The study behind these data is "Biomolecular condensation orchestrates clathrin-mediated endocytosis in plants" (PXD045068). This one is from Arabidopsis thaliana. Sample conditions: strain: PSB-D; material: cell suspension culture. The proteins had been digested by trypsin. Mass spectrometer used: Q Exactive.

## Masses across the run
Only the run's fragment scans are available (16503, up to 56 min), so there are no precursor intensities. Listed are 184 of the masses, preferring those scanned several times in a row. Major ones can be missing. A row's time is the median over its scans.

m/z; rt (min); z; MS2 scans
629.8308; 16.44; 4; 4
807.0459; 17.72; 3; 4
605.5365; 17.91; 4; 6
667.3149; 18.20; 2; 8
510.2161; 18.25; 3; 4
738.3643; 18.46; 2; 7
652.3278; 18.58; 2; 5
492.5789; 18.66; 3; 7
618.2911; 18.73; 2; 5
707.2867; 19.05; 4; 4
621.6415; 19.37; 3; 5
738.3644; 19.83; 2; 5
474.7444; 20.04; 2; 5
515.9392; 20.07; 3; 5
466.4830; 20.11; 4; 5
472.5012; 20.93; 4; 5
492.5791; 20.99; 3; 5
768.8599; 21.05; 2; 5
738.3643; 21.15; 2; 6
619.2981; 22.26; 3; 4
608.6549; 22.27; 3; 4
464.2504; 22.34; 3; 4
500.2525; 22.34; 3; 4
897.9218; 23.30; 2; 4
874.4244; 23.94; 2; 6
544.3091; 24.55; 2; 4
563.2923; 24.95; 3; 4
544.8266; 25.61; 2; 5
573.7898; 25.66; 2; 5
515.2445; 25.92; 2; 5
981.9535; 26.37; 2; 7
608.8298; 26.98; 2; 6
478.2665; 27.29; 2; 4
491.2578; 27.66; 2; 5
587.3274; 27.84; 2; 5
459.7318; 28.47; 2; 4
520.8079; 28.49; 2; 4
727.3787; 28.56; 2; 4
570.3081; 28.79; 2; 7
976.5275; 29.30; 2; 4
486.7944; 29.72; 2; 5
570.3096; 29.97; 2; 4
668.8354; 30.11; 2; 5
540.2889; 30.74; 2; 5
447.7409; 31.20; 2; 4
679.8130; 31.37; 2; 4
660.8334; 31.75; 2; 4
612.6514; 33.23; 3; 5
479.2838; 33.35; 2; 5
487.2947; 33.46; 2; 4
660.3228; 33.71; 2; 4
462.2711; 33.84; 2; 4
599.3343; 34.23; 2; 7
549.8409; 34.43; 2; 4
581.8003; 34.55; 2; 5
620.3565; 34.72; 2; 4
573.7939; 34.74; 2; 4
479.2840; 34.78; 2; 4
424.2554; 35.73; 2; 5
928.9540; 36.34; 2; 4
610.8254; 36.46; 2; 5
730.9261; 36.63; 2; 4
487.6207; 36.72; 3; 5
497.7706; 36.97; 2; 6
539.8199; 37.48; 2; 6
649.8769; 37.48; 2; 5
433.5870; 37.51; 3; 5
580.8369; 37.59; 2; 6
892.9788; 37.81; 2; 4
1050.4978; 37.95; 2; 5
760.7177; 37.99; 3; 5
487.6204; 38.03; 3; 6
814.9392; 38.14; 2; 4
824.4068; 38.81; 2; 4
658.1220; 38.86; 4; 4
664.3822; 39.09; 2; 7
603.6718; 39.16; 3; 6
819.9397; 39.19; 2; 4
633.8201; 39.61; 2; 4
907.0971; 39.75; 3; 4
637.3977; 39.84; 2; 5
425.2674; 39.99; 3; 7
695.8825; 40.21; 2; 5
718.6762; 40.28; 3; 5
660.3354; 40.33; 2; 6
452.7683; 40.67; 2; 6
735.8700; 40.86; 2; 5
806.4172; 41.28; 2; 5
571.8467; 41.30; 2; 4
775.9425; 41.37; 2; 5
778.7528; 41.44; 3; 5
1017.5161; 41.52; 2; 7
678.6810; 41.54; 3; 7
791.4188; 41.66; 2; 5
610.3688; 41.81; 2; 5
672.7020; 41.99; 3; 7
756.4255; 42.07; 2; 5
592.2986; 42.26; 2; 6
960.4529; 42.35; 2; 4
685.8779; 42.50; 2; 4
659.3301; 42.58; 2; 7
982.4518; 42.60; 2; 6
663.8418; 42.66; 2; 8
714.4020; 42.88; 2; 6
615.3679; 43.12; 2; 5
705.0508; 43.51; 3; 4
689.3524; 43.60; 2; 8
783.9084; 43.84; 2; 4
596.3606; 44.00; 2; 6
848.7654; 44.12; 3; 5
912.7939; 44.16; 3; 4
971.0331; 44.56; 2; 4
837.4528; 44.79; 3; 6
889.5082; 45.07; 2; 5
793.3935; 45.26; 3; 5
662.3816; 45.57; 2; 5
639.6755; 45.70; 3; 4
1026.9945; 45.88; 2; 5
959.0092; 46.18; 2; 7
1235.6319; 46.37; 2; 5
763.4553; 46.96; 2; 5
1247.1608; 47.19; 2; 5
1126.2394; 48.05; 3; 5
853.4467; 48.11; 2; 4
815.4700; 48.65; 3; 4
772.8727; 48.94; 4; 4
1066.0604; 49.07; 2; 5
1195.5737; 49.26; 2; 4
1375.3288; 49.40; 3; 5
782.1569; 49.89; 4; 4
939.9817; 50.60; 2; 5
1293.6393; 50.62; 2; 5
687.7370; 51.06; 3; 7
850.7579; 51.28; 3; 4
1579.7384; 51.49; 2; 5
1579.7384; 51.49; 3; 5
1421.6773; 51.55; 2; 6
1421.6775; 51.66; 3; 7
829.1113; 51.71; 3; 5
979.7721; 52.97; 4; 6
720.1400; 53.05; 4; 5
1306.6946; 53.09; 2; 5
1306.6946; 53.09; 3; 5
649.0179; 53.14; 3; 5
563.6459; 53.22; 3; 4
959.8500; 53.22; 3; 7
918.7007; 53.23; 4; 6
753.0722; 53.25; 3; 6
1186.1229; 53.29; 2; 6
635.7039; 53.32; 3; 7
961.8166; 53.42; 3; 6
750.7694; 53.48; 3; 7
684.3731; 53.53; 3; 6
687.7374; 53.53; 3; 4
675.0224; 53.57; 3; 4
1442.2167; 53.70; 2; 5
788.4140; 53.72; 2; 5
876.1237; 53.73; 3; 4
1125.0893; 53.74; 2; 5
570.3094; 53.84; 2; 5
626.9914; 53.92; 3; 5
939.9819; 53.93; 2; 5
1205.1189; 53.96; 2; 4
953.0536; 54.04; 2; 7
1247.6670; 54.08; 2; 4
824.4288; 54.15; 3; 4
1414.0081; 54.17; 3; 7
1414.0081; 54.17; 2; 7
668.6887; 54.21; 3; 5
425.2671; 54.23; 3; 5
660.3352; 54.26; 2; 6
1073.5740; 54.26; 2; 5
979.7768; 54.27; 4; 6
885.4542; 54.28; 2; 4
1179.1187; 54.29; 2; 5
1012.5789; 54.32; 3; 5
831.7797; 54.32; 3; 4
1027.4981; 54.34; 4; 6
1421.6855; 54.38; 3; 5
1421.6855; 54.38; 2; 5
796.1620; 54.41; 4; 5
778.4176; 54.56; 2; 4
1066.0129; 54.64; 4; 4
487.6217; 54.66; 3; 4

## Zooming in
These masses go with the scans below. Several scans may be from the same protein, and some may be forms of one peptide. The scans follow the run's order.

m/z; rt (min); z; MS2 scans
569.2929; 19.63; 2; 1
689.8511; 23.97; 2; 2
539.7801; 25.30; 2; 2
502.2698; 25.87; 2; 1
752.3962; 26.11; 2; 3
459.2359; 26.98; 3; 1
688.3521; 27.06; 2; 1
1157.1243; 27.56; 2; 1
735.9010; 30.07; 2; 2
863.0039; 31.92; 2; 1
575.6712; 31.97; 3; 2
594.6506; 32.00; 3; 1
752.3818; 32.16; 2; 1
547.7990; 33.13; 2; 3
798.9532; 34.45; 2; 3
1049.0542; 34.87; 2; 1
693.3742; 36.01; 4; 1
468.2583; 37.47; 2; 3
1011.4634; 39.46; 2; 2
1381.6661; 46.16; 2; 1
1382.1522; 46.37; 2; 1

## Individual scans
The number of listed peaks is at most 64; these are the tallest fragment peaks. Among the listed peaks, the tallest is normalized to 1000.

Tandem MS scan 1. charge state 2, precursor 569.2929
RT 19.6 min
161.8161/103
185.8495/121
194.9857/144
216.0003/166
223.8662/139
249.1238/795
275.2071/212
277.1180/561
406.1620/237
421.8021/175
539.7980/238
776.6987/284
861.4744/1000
First choice: FEEATAVDKK (90%)
Protein: Calcium-binding EF hand family protein (At1g21630, A0A178WKM1)
Matched peaks:
mz,ion
249.1238,a2
275.2071,y2
277.1180,b2
406.1620,b3
861.4744,y8

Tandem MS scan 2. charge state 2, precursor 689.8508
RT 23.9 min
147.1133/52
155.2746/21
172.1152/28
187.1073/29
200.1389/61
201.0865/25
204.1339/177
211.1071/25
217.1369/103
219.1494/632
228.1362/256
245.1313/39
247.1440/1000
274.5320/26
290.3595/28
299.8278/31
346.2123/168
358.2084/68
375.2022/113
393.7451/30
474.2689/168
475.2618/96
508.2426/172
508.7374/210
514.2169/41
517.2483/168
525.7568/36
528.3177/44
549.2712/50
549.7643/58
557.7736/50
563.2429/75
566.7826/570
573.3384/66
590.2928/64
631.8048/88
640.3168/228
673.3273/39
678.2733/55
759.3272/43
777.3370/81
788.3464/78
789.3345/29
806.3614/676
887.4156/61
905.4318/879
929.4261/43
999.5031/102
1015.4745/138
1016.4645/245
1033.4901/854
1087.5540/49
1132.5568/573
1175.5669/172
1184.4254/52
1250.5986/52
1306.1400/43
First choice: VFVQVDTDRDGK (99%)
Protein: Calcium-binding EF hand family protein (At1g21630, A0A178WKM1)
Matched peaks:
mz,ion
147.1133,y1
187.1073,y2-NH3
200.1389,int VQ-CO
204.1339,y2
219.1494,a2
228.1362,int VQ
247.1440,b2
346.2123,b3
375.2022,int FVQ
474.2689,b4
475.2618,y4
508.2426,y9-H2O++
508.7374,y9-NH3++
517.2483,y9++
557.7736,y10-H2O++
566.7826,y10++
573.3384,b5
590.2928,y5
631.8048,y11-NH3++
640.3168,y11++
673.3273,y6-H2O
788.3464,y7-H2O
789.3345,y7-NH3
806.3614,y7
887.4156,b8-NH3
905.4318,y8
1015.4745,y9-H2O
1016.4645,y9-NH3
1033.4901,y9
1132.5568,y10
1175.5669,b10

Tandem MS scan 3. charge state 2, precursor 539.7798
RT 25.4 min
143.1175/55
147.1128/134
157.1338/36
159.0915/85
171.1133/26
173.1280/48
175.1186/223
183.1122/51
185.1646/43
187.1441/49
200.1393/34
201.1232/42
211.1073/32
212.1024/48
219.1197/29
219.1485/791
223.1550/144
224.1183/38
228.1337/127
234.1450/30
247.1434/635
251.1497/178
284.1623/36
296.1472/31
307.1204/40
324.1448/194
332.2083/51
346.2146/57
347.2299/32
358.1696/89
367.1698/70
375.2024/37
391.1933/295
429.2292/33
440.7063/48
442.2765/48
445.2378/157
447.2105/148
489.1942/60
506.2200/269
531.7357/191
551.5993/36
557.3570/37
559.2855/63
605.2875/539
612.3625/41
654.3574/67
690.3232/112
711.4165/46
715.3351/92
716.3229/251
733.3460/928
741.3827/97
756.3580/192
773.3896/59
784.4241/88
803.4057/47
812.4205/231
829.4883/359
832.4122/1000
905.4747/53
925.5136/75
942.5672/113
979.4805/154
Relative to scan 2, this peptide measures about 300.14 Da lighter. Recurring here: that scan's b2 and b3. Shifted by that mass: scan 2's y4 to 175.1186 (y1 here), y7 to 506.2200 (y4 here), y8 to 605.2875 (y5 here), y9 to 733.3460 (y6 here), y10 to 832.4122 (y7 here).
First choice: VFVQVDTDR (99%)
Protein: Calcium-binding EF hand family protein (At1g21630, A0A178WKM1)
Matched peaks:
mz,ion
175.1186,y1
200.1393,int VQ-CO
219.1485,a2
228.1337,int VQ
247.1434,b2
346.2146,b3
358.1696,y6-H2O++
375.2024,int FVQ
391.1933,y3
489.1942,y4-NH3
506.2200,y4
605.2875,y5
715.3351,y6-H2O
716.3229,y6-NH3
733.3460,y6
832.4122,y7
979.4805,y8

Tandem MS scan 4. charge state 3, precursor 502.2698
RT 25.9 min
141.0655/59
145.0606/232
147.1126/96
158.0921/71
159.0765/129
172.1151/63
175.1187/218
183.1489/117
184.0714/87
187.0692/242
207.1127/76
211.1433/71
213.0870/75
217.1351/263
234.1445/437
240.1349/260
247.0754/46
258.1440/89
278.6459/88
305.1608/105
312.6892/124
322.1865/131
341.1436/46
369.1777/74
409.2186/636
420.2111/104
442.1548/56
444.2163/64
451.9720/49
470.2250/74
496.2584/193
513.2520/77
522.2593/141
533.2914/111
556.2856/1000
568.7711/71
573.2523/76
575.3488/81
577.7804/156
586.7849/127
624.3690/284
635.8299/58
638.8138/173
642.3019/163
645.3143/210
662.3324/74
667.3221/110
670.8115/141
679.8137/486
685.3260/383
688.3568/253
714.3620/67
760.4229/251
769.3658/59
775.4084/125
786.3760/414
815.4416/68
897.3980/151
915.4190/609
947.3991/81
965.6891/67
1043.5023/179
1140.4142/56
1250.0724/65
First choice: KVDELEKEIADSK picked at isotope +1 (99%)
Protein: Calcium-binding EF hand family protein (At1g21630, A0A178WKM1)
Matched peaks:
mz,ion
147.1126,y1
211.1433,b2-NH3
234.1445,y2
258.1440,y5-H2O++
420.2111,y4
496.2584,prec-NH3+++
533.2914,y5
635.8299,b11++
638.8138,y11++
645.3143,y6-NH3
662.3324,y6
688.3568,y12++
714.3620,b6

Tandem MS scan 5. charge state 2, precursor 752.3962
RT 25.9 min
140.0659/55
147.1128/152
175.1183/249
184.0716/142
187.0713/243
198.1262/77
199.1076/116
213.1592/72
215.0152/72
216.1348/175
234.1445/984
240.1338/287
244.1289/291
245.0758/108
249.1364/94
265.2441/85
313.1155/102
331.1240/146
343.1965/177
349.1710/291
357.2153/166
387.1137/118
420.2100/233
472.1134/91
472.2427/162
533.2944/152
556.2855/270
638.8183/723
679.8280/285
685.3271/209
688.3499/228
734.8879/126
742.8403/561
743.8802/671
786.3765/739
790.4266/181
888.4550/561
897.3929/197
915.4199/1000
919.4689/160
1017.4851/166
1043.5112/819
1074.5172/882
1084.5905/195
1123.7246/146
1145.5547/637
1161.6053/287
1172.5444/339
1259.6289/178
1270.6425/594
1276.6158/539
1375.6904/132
First choice: KVDELEKEIADSK (99%)
Protein: Calcium-binding EF hand family protein (At1g21630, A0A178WKM1)
Matched peaks:
mz,ion
147.1128,y1
187.0713,int AD
216.1348,y2-H2O
234.1445,y2
245.0758,int DE
343.1965,b3
349.1710,y3
420.2100,y4
472.2427,b4
533.2944,y5
638.8183,y11++
679.8280,y12-NH3++
688.3499,y12++
743.8802,prec-NH3++
790.4266,y7
919.4689,y8
1084.5905,b9
1161.6053,y10
1270.6425,b11
1276.6158,y11
1375.6904,y12
Probable co-eluting peptide: GSGEEKETEFSFR [z=2] - y1 175.1183, b4 331.1240, y4 556.2855, y5 685.3271, y6 786.3765, y7 915.4199, y8 1043.5112

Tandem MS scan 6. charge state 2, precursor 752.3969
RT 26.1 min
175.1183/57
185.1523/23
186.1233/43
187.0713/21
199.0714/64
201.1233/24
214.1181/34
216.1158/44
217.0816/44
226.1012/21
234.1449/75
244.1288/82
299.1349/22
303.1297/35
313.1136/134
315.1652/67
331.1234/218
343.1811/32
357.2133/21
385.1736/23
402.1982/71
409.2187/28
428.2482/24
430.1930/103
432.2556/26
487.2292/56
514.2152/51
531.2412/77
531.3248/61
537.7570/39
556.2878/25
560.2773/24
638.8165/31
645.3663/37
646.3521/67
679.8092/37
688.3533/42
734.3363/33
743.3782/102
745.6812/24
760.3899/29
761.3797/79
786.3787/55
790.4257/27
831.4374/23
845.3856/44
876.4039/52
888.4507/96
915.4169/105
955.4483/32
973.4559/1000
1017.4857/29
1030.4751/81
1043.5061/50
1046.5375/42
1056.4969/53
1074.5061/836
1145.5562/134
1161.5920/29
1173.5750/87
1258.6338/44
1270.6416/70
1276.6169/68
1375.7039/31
Same precursor as scan 5 and at about the same time. Recurring here: that scan's b11, y2, y7, y10, y11, y11++, y12 and y12++.
First choice: KVDELEKEIADSK (90%)
Protein: Calcium-binding EF hand family protein (At1g21630, A0A178WKM1)
Matched peaks:
mz,ion
234.1449,y2
402.1982,y4-H2O
638.8165,y11++
688.3533,y12++
790.4257,y7
1161.5920,y10
1258.6338,y11-H2O
1270.6416,b11
1276.6169,y11
1375.7039,y12
Probable co-eluting peptide: GSGEEKETEFSFR [z=2] - y1 175.1183, b4 331.1234, y3 409.2187, y4 556.2878, y6 786.3787, y7 915.4169, y8 1043.5061

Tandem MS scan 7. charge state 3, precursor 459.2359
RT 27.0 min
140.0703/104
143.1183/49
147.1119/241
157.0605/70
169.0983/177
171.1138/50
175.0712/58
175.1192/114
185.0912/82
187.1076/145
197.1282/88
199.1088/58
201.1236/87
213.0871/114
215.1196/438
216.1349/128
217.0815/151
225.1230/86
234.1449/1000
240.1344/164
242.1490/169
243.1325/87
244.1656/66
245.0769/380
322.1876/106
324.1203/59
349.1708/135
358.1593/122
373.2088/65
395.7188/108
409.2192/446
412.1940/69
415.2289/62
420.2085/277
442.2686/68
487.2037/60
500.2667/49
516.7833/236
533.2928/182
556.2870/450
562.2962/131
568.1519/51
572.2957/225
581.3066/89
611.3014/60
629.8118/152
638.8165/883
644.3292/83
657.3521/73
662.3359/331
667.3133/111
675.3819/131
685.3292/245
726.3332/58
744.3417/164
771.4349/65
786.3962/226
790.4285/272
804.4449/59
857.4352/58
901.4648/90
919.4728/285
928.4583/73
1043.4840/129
Relative to scan 5, this peptide measures about 128.09 Da lighter. The peaks in common include that scan's y1, y2, y3, y4, y5, y7, y8 and y11++.
First choice: VDELEKEIADSK (99%)
Protein: Calcium-binding EF hand family protein (At1g21630, A0A178WKM1)
Matched peaks:
mz,ion
147.1119,y1
187.1076,a2
216.1349,y2-H2O
217.0815,int DE-CO
225.1230,int EL-H2O
234.1449,y2
243.1325,int EL
245.0769,int DE
349.1708,y3
358.1593,int DEL
395.7188,y7++
420.2085,y4
442.2686,int KEIA
487.2037,int DELE
516.7833,y9++
533.2928,y5
572.2957,y10-H2O++
581.3066,y10++
629.8118,y11-H2O++
638.8165,y11++
644.3292,y6-H2O
662.3359,y6
790.4285,y7
901.4648,y8-H2O
919.4728,y8

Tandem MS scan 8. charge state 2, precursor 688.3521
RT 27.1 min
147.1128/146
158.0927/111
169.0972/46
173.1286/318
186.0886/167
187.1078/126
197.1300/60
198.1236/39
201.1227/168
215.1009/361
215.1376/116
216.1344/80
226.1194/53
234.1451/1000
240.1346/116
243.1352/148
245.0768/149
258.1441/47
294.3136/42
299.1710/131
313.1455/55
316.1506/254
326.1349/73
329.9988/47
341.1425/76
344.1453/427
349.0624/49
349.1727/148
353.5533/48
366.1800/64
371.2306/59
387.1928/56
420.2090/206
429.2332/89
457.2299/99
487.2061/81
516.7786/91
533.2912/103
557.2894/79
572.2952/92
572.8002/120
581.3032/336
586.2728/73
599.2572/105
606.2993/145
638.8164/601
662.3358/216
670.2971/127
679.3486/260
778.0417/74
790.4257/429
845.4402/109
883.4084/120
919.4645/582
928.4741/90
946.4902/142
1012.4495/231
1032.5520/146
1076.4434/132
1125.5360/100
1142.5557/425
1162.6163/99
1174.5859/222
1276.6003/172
Same neutral mass as scan 7, in a different charge state and at about the same time. Shared peaks include scan 7's y4, y5, y6, y7, y8, y9++, y10++ and y11++.
First choice: VDELEKEIADSK (99%)
Protein: Calcium-binding EF hand family protein (At1g21630, A0A178WKM1)
Matched peaks:
mz,ion
147.1128,y1
187.1078,a2
215.1009,b2
215.1376,int EL-CO
216.1344,y2-H2O
234.1451,y2
240.1346,int EK-H2O
243.1352,int EL
245.0768,int DE
258.1441,int EK
316.1506,a3
326.1349,b3-H2O
344.1453,b3
349.1727,y3
371.2306,int LEK
420.2090,y4
429.2332,a4
457.2299,b4
487.2061,int DELE
516.7786,y9++
533.2912,y5
572.2952,y10-H2O++
572.8002,y10-H2O++ M+1
581.3032,y10++
586.2728,b5
606.2993,b11-H2O++
638.8164,y11++
662.3358,y6
679.3486,prec-H2O++
790.4257,y7
919.4645,y8
1032.5520,y9
1125.5360,b10-NH3
1142.5557,b10

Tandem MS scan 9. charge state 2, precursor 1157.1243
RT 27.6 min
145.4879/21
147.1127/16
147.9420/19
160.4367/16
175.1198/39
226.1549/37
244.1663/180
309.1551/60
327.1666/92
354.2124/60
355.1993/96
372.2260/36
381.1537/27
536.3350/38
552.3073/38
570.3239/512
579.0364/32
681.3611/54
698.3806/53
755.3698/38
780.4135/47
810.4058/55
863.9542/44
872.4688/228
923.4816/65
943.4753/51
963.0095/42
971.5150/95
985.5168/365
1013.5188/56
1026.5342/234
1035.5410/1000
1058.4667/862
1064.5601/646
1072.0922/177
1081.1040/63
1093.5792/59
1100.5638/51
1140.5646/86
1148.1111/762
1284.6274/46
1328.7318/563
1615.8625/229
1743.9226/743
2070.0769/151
First choice: GKPPRPVPLSPSDGMVQPTQPK (90%)
Protein: Calcium-binding EF hand family protein (At1g21630, A0A178WKM1)
Matched peaks:
mz,ion
147.1127,y1
226.1549,y2-H2O
244.1663,y2
309.1551,int QPT-H2O
327.1666,int QPT
354.2124,y3-H2O
355.1993,y3-NH3
372.2260,y3
536.3350,b5
552.3073,y5-H2O
570.3239,y5
681.3611,y6-NH3
698.3806,y6
780.4135,y7-NH3
863.9542,b17-NH3++
872.4688,b17++
963.0095,b19-NH3++
971.5150,b19++
985.5168,y9
1026.5342,b20-H2O++
1035.5410,b20++
1064.5601,y20++
1148.1111,prec-H2O++
1284.6274,y12
1328.7318,b13
1615.8625,b16
1743.9226,b17
2070.0769,b20

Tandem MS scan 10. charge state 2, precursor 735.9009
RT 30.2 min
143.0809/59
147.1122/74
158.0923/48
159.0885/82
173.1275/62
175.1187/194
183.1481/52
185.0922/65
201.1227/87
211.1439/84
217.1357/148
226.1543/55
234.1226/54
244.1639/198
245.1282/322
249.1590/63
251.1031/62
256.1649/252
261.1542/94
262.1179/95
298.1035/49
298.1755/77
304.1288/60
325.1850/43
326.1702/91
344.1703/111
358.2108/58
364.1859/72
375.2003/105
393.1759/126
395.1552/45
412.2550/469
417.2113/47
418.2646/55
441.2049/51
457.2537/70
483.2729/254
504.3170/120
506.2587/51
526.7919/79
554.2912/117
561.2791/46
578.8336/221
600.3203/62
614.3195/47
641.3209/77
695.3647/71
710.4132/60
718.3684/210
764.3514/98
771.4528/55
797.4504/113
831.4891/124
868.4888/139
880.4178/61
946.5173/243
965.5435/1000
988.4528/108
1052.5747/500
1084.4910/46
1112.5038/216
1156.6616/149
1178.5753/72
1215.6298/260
First choice: AAIYSPASANIPAPK (99%)
Protein: Calcium-binding EF hand family protein (At1g21630, A0A178WKM1)
Matched peaks:
mz,ion
143.0809,b2
147.1122,y1
183.1481,int IP-CO
185.0922,int SP
211.1439,int IP
226.1543,y2-H2O
244.1639,y2
251.1031,int YS
256.1649,b3
298.1755,y3-NH3
325.1850,int NIP
364.1859,int IYS
412.2550,y4
441.2049,int PASAN
483.2729,y10++
506.2587,b5
526.7919,y11++
554.2912,int PASANI
710.4132,y7
797.4504,y8
868.4888,y9
965.5435,y10
1052.5747,y11
1215.6298,y12

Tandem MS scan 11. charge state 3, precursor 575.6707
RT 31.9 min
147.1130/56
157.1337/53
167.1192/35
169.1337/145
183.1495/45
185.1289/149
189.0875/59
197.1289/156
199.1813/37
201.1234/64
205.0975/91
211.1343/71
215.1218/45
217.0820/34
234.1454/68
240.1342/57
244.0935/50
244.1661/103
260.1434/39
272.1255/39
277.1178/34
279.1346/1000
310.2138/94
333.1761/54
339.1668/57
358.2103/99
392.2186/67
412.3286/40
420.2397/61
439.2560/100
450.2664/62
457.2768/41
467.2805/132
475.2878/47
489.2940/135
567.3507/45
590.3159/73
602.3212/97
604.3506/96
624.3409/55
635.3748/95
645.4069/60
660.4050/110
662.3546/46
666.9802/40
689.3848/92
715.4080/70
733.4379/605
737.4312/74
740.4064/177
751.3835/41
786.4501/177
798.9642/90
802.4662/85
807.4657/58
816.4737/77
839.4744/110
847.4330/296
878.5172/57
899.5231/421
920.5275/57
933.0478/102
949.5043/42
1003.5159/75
First choice: KMPVLEKPLVDQLSK (99%)
Protein: Calcium-binding EF hand family protein (At1g21630, A0A178WKM1)
Matched peaks:
mz,ion
147.1130,y1
234.1454,y2
260.1434,b2
310.2138,int PVL
439.2560,int PVLE
450.2664,y8++
457.2768,y4-H2O
475.2878,y4
489.2940,y13+++
567.3507,int PVLEK
590.3159,y5
635.3748,y11++
689.3848,y6
733.4379,y13++
737.4312,b13-H2O++
798.9642,y14++
802.4662,y7
899.5231,y8

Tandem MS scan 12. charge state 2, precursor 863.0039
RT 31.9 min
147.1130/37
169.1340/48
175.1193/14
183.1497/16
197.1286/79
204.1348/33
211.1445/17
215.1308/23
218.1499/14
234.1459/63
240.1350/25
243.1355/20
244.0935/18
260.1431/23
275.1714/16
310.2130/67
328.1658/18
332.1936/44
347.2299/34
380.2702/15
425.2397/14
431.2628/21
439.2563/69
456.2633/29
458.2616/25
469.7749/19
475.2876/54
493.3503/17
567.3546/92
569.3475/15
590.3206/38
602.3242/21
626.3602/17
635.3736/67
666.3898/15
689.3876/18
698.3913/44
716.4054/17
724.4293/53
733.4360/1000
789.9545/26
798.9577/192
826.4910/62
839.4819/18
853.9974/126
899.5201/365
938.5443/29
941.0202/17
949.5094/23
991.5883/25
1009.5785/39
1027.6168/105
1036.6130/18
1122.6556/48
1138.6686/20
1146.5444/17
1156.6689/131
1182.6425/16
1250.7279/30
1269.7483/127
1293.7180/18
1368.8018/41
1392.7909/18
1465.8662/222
Same neutral mass as scan 11, at another charge and at about the same time. The peaks in common include scan 11's y2, y4, y5, y6, y8, y11++, y13++ and y14++.
First choice: KMPVLEKPLVDQLSK (99%)
Protein: Calcium-binding EF hand family protein (At1g21630, A0A178WKM1)
Matched peaks:
mz,ion
147.1130,y1
169.1340,int PV-CO
183.1497,int PL-CO
197.1286,int PV
211.1445,int PL
234.1459,y2
243.1355,int LE
244.0935,int DQ
260.1431,b2
310.2130,int PVL
347.2299,y3
425.2397,int PLVD
439.2563,int PVLE
456.2633,b4
458.2616,y4-NH3
475.2876,y4
567.3546,int PVLEK
569.3475,b5
590.3206,y5
626.3602,y11-H2O++
635.3736,y11++
689.3876,y6
698.3913,b6
724.4293,y13-H2O++
733.4360,y13++
789.9545,b14++
798.9577,y14++
826.4910,b7
853.9974,prec-H2O++
899.5201,y8
1027.6168,y9
1036.6130,b9
1138.6686,y10-H2O
1156.6689,y10
1250.7279,b11
1269.7483,y11
1368.8018,y12
1465.8662,y13
Probable co-eluting peptide: RPATSLNVVALGNVGAGK [z=2] - y2 204.1348, y3 275.1714, y4 332.1936, y5 431.2628, y7 602.3242, b9 938.5443, b10 1009.5785, b14 1392.7909

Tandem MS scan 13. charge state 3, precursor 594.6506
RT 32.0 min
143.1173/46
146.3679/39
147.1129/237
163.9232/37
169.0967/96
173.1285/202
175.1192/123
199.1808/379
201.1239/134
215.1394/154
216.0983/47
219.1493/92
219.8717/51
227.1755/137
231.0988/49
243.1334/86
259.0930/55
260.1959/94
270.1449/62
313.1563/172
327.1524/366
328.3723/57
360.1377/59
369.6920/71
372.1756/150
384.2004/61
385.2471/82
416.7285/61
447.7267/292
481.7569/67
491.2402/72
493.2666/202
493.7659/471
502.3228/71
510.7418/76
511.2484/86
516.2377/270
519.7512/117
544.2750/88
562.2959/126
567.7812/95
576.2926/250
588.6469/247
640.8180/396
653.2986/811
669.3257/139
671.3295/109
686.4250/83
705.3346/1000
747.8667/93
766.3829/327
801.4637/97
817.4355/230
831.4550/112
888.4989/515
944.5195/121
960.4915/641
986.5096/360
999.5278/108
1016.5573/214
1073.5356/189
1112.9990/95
First choice: ERTEHIQSGLEELIK (98%)
Protein: Calcium-binding EF hand family protein (At1g21630, A0A178WKM1)
Matched peaks:
mz,ion
147.1129,y1
199.1808,int LI-CO
215.1394,int LE-CO
216.0983,int QS
227.1755,int LI
231.0988,int TE
243.1334,int LE
259.0930,int EE
260.1959,y2
327.1524,b5++
372.1756,int LEE
447.7267,b7++
491.2402,b8++
502.3228,y4
510.7418,b9-H2O++
511.2484,b9-H2O++ M+1
516.2377,b4
519.7512,b9++
567.7812,b10-NH3++
576.2926,b10++
588.6469,prec-H2O+++
640.8180,b11++
653.2986,b5
705.3346,b12++
766.3829,b6
801.4637,y7
888.4989,y8
999.5278,y9-NH3
1016.5573,y9

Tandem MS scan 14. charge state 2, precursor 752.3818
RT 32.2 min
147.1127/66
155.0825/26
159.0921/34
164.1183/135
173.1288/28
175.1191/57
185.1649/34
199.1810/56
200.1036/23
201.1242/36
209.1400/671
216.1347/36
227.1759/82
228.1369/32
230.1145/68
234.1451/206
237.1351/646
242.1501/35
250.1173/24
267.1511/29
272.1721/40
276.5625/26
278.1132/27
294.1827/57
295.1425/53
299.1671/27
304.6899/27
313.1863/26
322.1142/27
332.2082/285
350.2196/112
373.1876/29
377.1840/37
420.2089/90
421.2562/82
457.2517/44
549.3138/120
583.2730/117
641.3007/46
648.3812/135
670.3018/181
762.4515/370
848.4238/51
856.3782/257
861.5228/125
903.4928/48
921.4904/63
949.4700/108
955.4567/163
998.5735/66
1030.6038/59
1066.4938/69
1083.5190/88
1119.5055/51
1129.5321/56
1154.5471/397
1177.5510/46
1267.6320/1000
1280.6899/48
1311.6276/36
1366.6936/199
First choice: HVLAQVWSYADSK (99%)
Protein: Calcium-binding EF hand family protein (At1g21630, A0A178WKM1)
Matched peaks:
mz,ion
147.1127,y1
159.0921,imm W
200.1036,int AQ
209.1400,a2
216.1347,y2-H2O
234.1451,y2
237.1351,b2
313.1863,int LAQ
332.2082,b3-H2O
350.2196,b3
373.1876,int VWS
420.2089,y4
421.2562,b4
549.3138,b5
583.2730,y5
648.3812,b6
670.3018,y6
856.3782,y7
903.4928,b8-H2O
921.4904,b8
955.4567,y8
1066.4938,y9-NH3
1083.5190,y9
1154.5471,y10
1267.6320,y11
1366.6936,y12

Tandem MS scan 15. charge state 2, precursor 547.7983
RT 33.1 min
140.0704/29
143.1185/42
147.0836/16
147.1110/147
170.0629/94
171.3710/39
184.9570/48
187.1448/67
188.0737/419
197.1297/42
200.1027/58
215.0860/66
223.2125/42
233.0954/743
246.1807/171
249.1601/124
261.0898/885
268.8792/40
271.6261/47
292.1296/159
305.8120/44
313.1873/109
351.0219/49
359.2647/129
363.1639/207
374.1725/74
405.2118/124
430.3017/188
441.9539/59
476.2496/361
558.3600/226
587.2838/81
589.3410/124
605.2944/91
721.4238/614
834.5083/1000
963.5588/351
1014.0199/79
First choice: MELYQAIVK (99%)
Protein: Calcium-binding EF hand family protein (At1g21630, A0A178WKM1)
Matched peaks:
mz,ion
147.1110,y1
200.1027,int QA
233.0954,a2
246.1807,y2
261.0898,b2
292.1296,int YQ
313.1873,int QAI
359.2647,y3
363.1639,int YQA
374.1725,b3
405.2118,int LYQ
430.3017,y4
476.2496,int LYQA
558.3600,y5
721.4238,y6
834.5083,y7

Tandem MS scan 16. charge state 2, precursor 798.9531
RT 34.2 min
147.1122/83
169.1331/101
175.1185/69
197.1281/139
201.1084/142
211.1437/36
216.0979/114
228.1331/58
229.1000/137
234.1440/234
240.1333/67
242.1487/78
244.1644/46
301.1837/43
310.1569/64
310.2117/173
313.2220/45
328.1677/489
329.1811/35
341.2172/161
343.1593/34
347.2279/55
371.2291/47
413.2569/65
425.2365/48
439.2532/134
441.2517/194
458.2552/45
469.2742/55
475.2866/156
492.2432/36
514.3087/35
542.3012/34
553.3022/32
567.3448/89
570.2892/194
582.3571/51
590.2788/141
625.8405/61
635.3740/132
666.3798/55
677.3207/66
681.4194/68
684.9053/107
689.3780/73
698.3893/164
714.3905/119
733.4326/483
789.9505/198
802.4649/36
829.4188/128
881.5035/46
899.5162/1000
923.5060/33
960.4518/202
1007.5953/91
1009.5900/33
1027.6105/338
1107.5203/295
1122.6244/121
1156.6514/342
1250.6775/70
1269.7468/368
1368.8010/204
Relative to scan 11, this peptide measures about 128.10 Da lighter. Shared peaks include scan 11's y1, y2, y4, y6, y7, y8, y11++ and y13++.
First choice: MPVLEKPLVDQLSK (99%)
Protein: Calcium-binding EF hand family protein (At1g21630, A0A178WKM1)
Matched peaks:
mz,ion
147.1122,y1
169.1331,int PV-CO
197.1281,int PV
211.1437,int PL
229.1000,b2
234.1440,y2
242.1487,int QL
310.1569,b3-H2O
310.2117,int PVL
328.1677,b3
329.1811,int QLS
343.1593,int VDQ
347.2279,y3
371.2291,int LEK
413.2569,a4
425.2365,int PLVD
439.2532,int PVLE
441.2517,b4
458.2552,y4-NH3
475.2866,y4
514.3087,y9++
542.3012,a5
553.3022,b10-NH3++
567.3448,int PVLEK
570.2892,b5
625.8405,b11++
635.3740,y11++
666.3798,int PLVDQL
684.9053,y12++
689.3780,y6
698.3893,b6
733.4326,y13++
789.9505,prec-H2O++
802.4649,y7
881.5035,y8-H2O
899.5162,y8
1007.5953,b9
1027.6105,y9
1122.6244,b10
1156.6514,y10
1250.6775,b11
1269.7468,y11
1368.8010,y12

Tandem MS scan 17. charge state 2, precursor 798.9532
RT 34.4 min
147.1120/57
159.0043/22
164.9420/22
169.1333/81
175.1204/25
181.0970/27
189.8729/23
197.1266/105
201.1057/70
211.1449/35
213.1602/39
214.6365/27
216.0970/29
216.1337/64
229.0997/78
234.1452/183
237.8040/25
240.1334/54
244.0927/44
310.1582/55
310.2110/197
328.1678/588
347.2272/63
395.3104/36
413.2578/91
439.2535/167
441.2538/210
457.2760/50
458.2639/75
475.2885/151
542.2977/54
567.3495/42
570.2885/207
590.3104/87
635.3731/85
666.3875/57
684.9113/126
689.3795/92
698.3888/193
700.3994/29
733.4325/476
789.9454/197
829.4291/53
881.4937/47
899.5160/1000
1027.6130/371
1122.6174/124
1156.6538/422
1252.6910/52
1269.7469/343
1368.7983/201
The same precursor as scan 16 and at about the same time. Shared peaks include that scan's y8, y9, y10, y11, y11++, y12, y12++ and y13++.
First choice: MPVLEKPLVDQLSK (99%)
Protein: Calcium-binding EF hand family protein (At1g21630, A0A178WKM1)
Matched peaks:
mz,ion
147.1120,y1
169.1333,int PV-CO
197.1266,int PV
201.1057,a2
211.1449,int PL
213.1602,int VL
216.0970,int DQ-CO
216.1337,y2-H2O
229.0997,b2
234.1452,y2
244.0927,int DQ
310.1582,b3-H2O
310.2110,int PVL
328.1678,b3
347.2272,y3
413.2578,a4
439.2535,int PVLE
441.2538,b4
457.2760,y4-H2O
458.2639,y4-NH3
475.2885,y4
542.2977,a5
567.3495,int PVLEK
570.2885,b5
590.3104,y5
635.3731,y11++
684.9113,y12++
689.3795,y6
698.3888,b6
733.4325,y13++
789.9454,prec-H2O++
899.5160,y8
1027.6130,y9
1122.6174,b10
1156.6538,y10
1269.7469,y11
1368.7983,y12

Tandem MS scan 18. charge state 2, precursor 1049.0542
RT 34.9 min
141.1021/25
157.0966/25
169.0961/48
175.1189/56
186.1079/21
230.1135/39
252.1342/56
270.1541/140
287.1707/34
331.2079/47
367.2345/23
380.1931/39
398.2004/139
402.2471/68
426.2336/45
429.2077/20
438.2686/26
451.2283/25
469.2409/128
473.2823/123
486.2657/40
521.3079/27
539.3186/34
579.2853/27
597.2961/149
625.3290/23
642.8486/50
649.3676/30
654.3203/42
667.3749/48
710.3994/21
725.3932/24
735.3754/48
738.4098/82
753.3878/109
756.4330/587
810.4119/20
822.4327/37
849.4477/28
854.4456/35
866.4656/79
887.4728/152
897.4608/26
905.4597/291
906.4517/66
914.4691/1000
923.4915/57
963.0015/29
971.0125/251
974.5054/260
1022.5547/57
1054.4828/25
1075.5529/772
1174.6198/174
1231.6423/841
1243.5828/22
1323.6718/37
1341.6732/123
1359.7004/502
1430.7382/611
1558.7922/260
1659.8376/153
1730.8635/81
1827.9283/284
First choice: GVLPATQAQGVTSMPSVAAGVR (99%)
Protein: Calcium-binding EF hand family protein (At1g21630, A0A178WKM1)
Matched peaks:
mz,ion
141.1021,int PA-CO
157.0966,b2
169.0961,int PA
175.1189,y1
230.1135,int TQ
331.2079,y3
367.2345,b4
398.2004,int PATQ
402.2471,y4
426.2336,int PSVAA
429.2077,int TQAQ
438.2686,b5
469.2409,int PATQA
473.2823,y5
521.3079,b6-H2O
539.3186,b6
597.2961,int PATQAQ
649.3676,b7-H2O
667.3749,b7
738.4098,b8
756.4330,y8
849.4477,b9-NH3
866.4656,b9
887.4728,y9
905.4597,y19-H2O++
914.4691,y19++
923.4915,b10
971.0125,y20++
974.5054,y10
1022.5547,b11
1075.5529,y11
1174.6198,y12
1231.6423,y13
1323.6718,b14-H2O
1341.6732,b14
1359.7004,y14
1430.7382,y15
1558.7922,y16
1659.8376,y17
1730.8635,y18
1827.9283,y19

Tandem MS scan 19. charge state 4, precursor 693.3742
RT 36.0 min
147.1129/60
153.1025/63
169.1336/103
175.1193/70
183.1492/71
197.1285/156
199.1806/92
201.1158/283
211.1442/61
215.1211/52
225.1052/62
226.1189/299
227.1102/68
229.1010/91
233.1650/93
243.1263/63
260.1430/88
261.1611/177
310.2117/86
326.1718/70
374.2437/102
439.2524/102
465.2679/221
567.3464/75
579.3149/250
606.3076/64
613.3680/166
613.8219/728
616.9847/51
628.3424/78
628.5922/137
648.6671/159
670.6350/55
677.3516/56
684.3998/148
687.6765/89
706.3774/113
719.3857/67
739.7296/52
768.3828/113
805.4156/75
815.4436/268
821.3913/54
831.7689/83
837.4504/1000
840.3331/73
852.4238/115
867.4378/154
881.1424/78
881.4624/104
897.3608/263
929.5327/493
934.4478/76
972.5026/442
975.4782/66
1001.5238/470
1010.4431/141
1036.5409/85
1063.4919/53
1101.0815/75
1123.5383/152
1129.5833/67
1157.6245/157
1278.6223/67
First choice: KMPVLEKPLVDQLSKEEQDSLNTK picked at isotope +1 (99%)
Protein: Calcium-binding EF hand family protein (At1g21630, A0A178WKM1)
Matched peaks:
mz,ion
147.1129,y1
260.1430,b2
310.2117,int PVL
628.3424,y22++++
628.5922,y22++++ M+1
648.6671,y17+++
677.3516,y6
805.4156,y7
837.4504,y22+++
867.4378,y15++
881.1424,y23+++
934.4478,y8
972.5026,y17++
1036.5409,y18++
1063.4919,y9
1101.0815,y19++
1157.6245,y20++
1278.6223,y11

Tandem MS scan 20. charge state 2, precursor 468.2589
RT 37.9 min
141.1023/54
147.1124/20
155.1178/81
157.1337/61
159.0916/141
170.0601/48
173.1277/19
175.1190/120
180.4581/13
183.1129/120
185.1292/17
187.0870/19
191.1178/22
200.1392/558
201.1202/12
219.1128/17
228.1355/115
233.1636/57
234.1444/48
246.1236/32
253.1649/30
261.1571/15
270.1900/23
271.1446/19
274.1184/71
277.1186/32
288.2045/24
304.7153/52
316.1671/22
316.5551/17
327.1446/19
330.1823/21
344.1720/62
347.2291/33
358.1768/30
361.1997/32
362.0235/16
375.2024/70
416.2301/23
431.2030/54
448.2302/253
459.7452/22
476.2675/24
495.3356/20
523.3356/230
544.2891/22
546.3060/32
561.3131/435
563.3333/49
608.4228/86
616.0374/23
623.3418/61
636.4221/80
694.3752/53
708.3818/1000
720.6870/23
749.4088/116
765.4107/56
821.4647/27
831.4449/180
First choice: NLFLSWR (99%)
Protein: Calcium-binding EF hand family protein (At1g21630, A0A178WKM1)
Matched peaks:
mz,ion
159.0916,imm W
175.1190,y1
200.1392,a2
228.1355,b2
233.1636,int LF-CO
246.1236,int SW-CO
261.1571,int LF
274.1184,int SW
344.1720,y2-NH3
358.1768,b3-NH3
361.1997,y2
375.2024,b3
431.2030,y3-NH3
448.2302,y3
459.7452,prec-NH3++
544.2891,y4-NH3
561.3131,y4
708.3818,y5
821.4647,y6

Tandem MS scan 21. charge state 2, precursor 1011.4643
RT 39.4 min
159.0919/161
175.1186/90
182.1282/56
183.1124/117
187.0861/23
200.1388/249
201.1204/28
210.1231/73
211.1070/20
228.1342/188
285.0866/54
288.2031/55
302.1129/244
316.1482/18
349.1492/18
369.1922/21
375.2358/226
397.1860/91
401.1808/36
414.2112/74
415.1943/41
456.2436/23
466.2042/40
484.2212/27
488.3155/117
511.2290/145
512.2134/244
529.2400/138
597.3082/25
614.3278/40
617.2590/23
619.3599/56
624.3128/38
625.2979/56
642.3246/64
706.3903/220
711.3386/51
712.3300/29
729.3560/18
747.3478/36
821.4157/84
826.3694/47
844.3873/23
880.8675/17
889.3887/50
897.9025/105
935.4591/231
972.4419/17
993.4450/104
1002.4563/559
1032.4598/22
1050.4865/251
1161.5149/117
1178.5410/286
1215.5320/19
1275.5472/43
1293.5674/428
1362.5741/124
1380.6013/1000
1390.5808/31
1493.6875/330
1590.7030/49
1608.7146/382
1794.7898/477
First choice: QVWDLSDQDNDSMLSLR (99%)
Protein: Calcium-binding EF hand family protein (At1g21630, A0A178WKM1)
Matched peaks:
mz,ion
159.0919,imm W
175.1186,y1
200.1388,a2
210.1231,b2-H2O
211.1070,b2-NH3
228.1342,b2
288.2031,y2
302.1129,int WD
316.1482,int DLS
375.2358,y3
397.1860,b3-NH3
401.1808,int VWD
414.2112,b3
415.1943,int WDL
488.3155,y4
511.2290,b4-H2O
512.2134,b4-NH3
529.2400,b4
614.3278,a5
619.3599,y5
624.3128,b5-H2O
625.2979,b5-NH3
642.3246,b5
706.3903,y6
711.3386,b6-H2O
712.3300,b6-NH3
729.3560,b6
747.3478,y13++
821.4157,y7
826.3694,b7-H2O
844.3873,b7
889.3887,y15-NH3++
897.9025,y15++
935.4591,y8
972.4419,b8
1002.4563,prec-H2O++
1050.4865,y9
1161.5149,y10-NH3
1178.5410,y10
1275.5472,y11-H2O
1293.5674,y11
1380.6013,y12
1493.6875,y13
1590.7030,y14-H2O
1608.7146,y14
1794.7898,y15

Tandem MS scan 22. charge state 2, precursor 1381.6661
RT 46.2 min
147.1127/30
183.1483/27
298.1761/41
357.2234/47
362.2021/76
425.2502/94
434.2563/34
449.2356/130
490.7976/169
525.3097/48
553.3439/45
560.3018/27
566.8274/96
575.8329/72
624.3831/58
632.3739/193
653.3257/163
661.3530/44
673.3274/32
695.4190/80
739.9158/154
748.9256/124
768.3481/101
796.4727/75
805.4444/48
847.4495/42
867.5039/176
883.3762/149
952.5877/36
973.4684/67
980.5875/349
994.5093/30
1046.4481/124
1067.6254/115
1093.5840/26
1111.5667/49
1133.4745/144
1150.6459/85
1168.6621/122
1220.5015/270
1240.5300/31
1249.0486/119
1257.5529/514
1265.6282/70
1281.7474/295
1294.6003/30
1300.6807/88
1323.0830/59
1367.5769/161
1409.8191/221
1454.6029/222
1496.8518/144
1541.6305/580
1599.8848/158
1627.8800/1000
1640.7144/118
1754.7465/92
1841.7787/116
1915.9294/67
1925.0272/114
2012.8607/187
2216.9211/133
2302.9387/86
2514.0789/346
First choice: ELAASGNGFTSDSLFGDVFSVTSTQPK (90%)
Protein: Calcium-binding EF hand family protein (At1g21630, A0A178WKM1)
Matched peaks:
mz,ion
147.1127,y1
560.3018,y5
661.3530,y6
847.4495,y8
994.5093,y9
1093.5840,y10
1133.4745,b12-NH3
1220.5015,b13-NH3
1265.6282,y12
1915.9294,y18

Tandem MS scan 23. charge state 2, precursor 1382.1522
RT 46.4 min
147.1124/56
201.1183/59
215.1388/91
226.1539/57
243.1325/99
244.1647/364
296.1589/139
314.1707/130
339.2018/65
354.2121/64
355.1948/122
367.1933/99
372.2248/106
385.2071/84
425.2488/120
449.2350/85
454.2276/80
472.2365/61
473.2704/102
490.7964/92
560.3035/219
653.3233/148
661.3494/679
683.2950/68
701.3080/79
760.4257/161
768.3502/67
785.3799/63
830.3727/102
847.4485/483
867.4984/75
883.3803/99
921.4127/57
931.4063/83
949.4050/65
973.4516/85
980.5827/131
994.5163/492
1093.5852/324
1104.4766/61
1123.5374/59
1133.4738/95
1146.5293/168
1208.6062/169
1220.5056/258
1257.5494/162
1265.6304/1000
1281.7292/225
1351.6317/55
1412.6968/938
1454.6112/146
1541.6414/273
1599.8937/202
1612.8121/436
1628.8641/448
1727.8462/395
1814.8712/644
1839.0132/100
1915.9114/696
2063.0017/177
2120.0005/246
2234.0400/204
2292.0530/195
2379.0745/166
Relative to scan 22, this peptide measures about 0.97 Da heavier. Shared peaks include that scan's y1, y5, y6, y8, y9, y10, y12 and y18.
First choice: ELAASGN(deam)GFTSDSLFGDVFSVTSTQPK (90%)
Protein: Calcium-binding EF hand family protein (At1g21630, A0A178WKM1)
Matched peaks:
mz,ion
147.1124,y1
215.1388,a2
226.1539,y2-H2O
243.1325,b2
244.1647,y2
296.1589,b3-H2O
314.1707,b3
354.2121,y3-H2O
355.1948,y3-NH3
367.1933,b4-H2O
372.2248,y3
385.2071,b4
454.2276,b5-H2O
472.2365,b5
473.2704,y4
560.3035,y5
661.3494,y6
683.2950,b8-H2O
701.3080,b8
760.4257,y7
830.3727,b9-H2O
847.4485,y8
931.4063,b10-H2O
994.5163,y9
1093.5852,y10
1133.4738,b12-H2O
1146.5293,y22++
1208.6062,y11
1220.5056,b13-H2O
1265.6304,y12
1412.6968,y13
1612.8121,y15
1727.8462,y16
1814.8712,y17
1915.9114,y18
2063.0017,y19
2120.0005,y20
2292.0530,y22
2379.0745,y23

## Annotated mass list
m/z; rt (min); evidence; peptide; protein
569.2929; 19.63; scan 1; FEEATAVDKK; Calcium-binding EF hand family protein (A0A178WKM1)
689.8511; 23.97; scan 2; VFVQVDTDRDGK; Calcium-binding EF hand family protein (A0A178WKM1)
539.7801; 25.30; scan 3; VFVQVDTDR; Calcium-binding EF hand family protein (A0A178WKM1)
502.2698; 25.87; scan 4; KVDELEKEIADSK picked at isotope +1; Calcium-binding EF hand family protein (A0A178WKM1)
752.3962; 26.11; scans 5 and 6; KVDELEKEIADSK; Calcium-binding EF hand family protein (A0A178WKM1)
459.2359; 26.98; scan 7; VDELEKEIADSK; Calcium-binding EF hand family protein (A0A178WKM1)
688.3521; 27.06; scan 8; VDELEKEIADSK; Calcium-binding EF hand family protein (A0A178WKM1)
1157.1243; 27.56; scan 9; GKPPRPVPLSPSDGMVQPTQPK; Calcium-binding EF hand family protein (A0A178WKM1)
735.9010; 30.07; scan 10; AAIYSPASANIPAPK; Calcium-binding EF hand family protein (A0A178WKM1)
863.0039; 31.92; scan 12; KMPVLEKPLVDQLSK; Calcium-binding EF hand family protein (A0A178WKM1)
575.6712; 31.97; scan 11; KMPVLEKPLVDQLSK; Calcium-binding EF hand family protein (A0A178WKM1)
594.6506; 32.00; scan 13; ERTEHIQSGLEELIK; Calcium-binding EF hand family protein (A0A178WKM1)
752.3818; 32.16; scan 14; HVLAQVWSYADSK; Calcium-binding EF hand family protein (A0A178WKM1)
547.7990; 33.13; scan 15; MELYQAIVK; Calcium-binding EF hand family protein (A0A178WKM1)
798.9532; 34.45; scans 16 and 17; MPVLEKPLVDQLSK; Calcium-binding EF hand family protein (A0A178WKM1)
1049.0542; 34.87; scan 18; GVLPATQAQGVTSMPSVAAGVR; Calcium-binding EF hand family protein (A0A178WKM1)
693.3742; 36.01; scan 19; KMPVLEKPLVDQLSKEEQDSLNTK picked at isotope +1; Calcium-binding EF hand family protein (A0A178WKM1)
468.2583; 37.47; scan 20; NLFLSWR; Calcium-binding EF hand family protein (A0A178WKM1)
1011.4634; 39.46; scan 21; QVWDLSDQDNDSMLSLR; Calcium-binding EF hand family protein (A0A178WKM1)
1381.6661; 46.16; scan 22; ELAASGNGFTSDSLFGDVFSVTSTQPK; Calcium-binding EF hand family protein (A0A178WKM1)
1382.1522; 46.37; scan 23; ELAASGN(deam)GFTSDSLFGDVFSVTSTQPK; Calcium-binding EF hand family protein (A0A178WKM1)

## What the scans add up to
- Scans 1, 2, 3, 4, 5, 6, 7, 8, 9, 10, 11, 12, 13, 14, 15, 16, 17, 18, 19, 20, 21, 22 and 23: 17 peptides of Calcium-binding EF hand family protein (At1g21630, A0A178WKM1). These scans cover residues 45-57, 90-104, 117-138, 284-310, 431-442, 450-456, 464-480, 551-572, 574-619, 693-701 and 714-728 of its 1218 residues.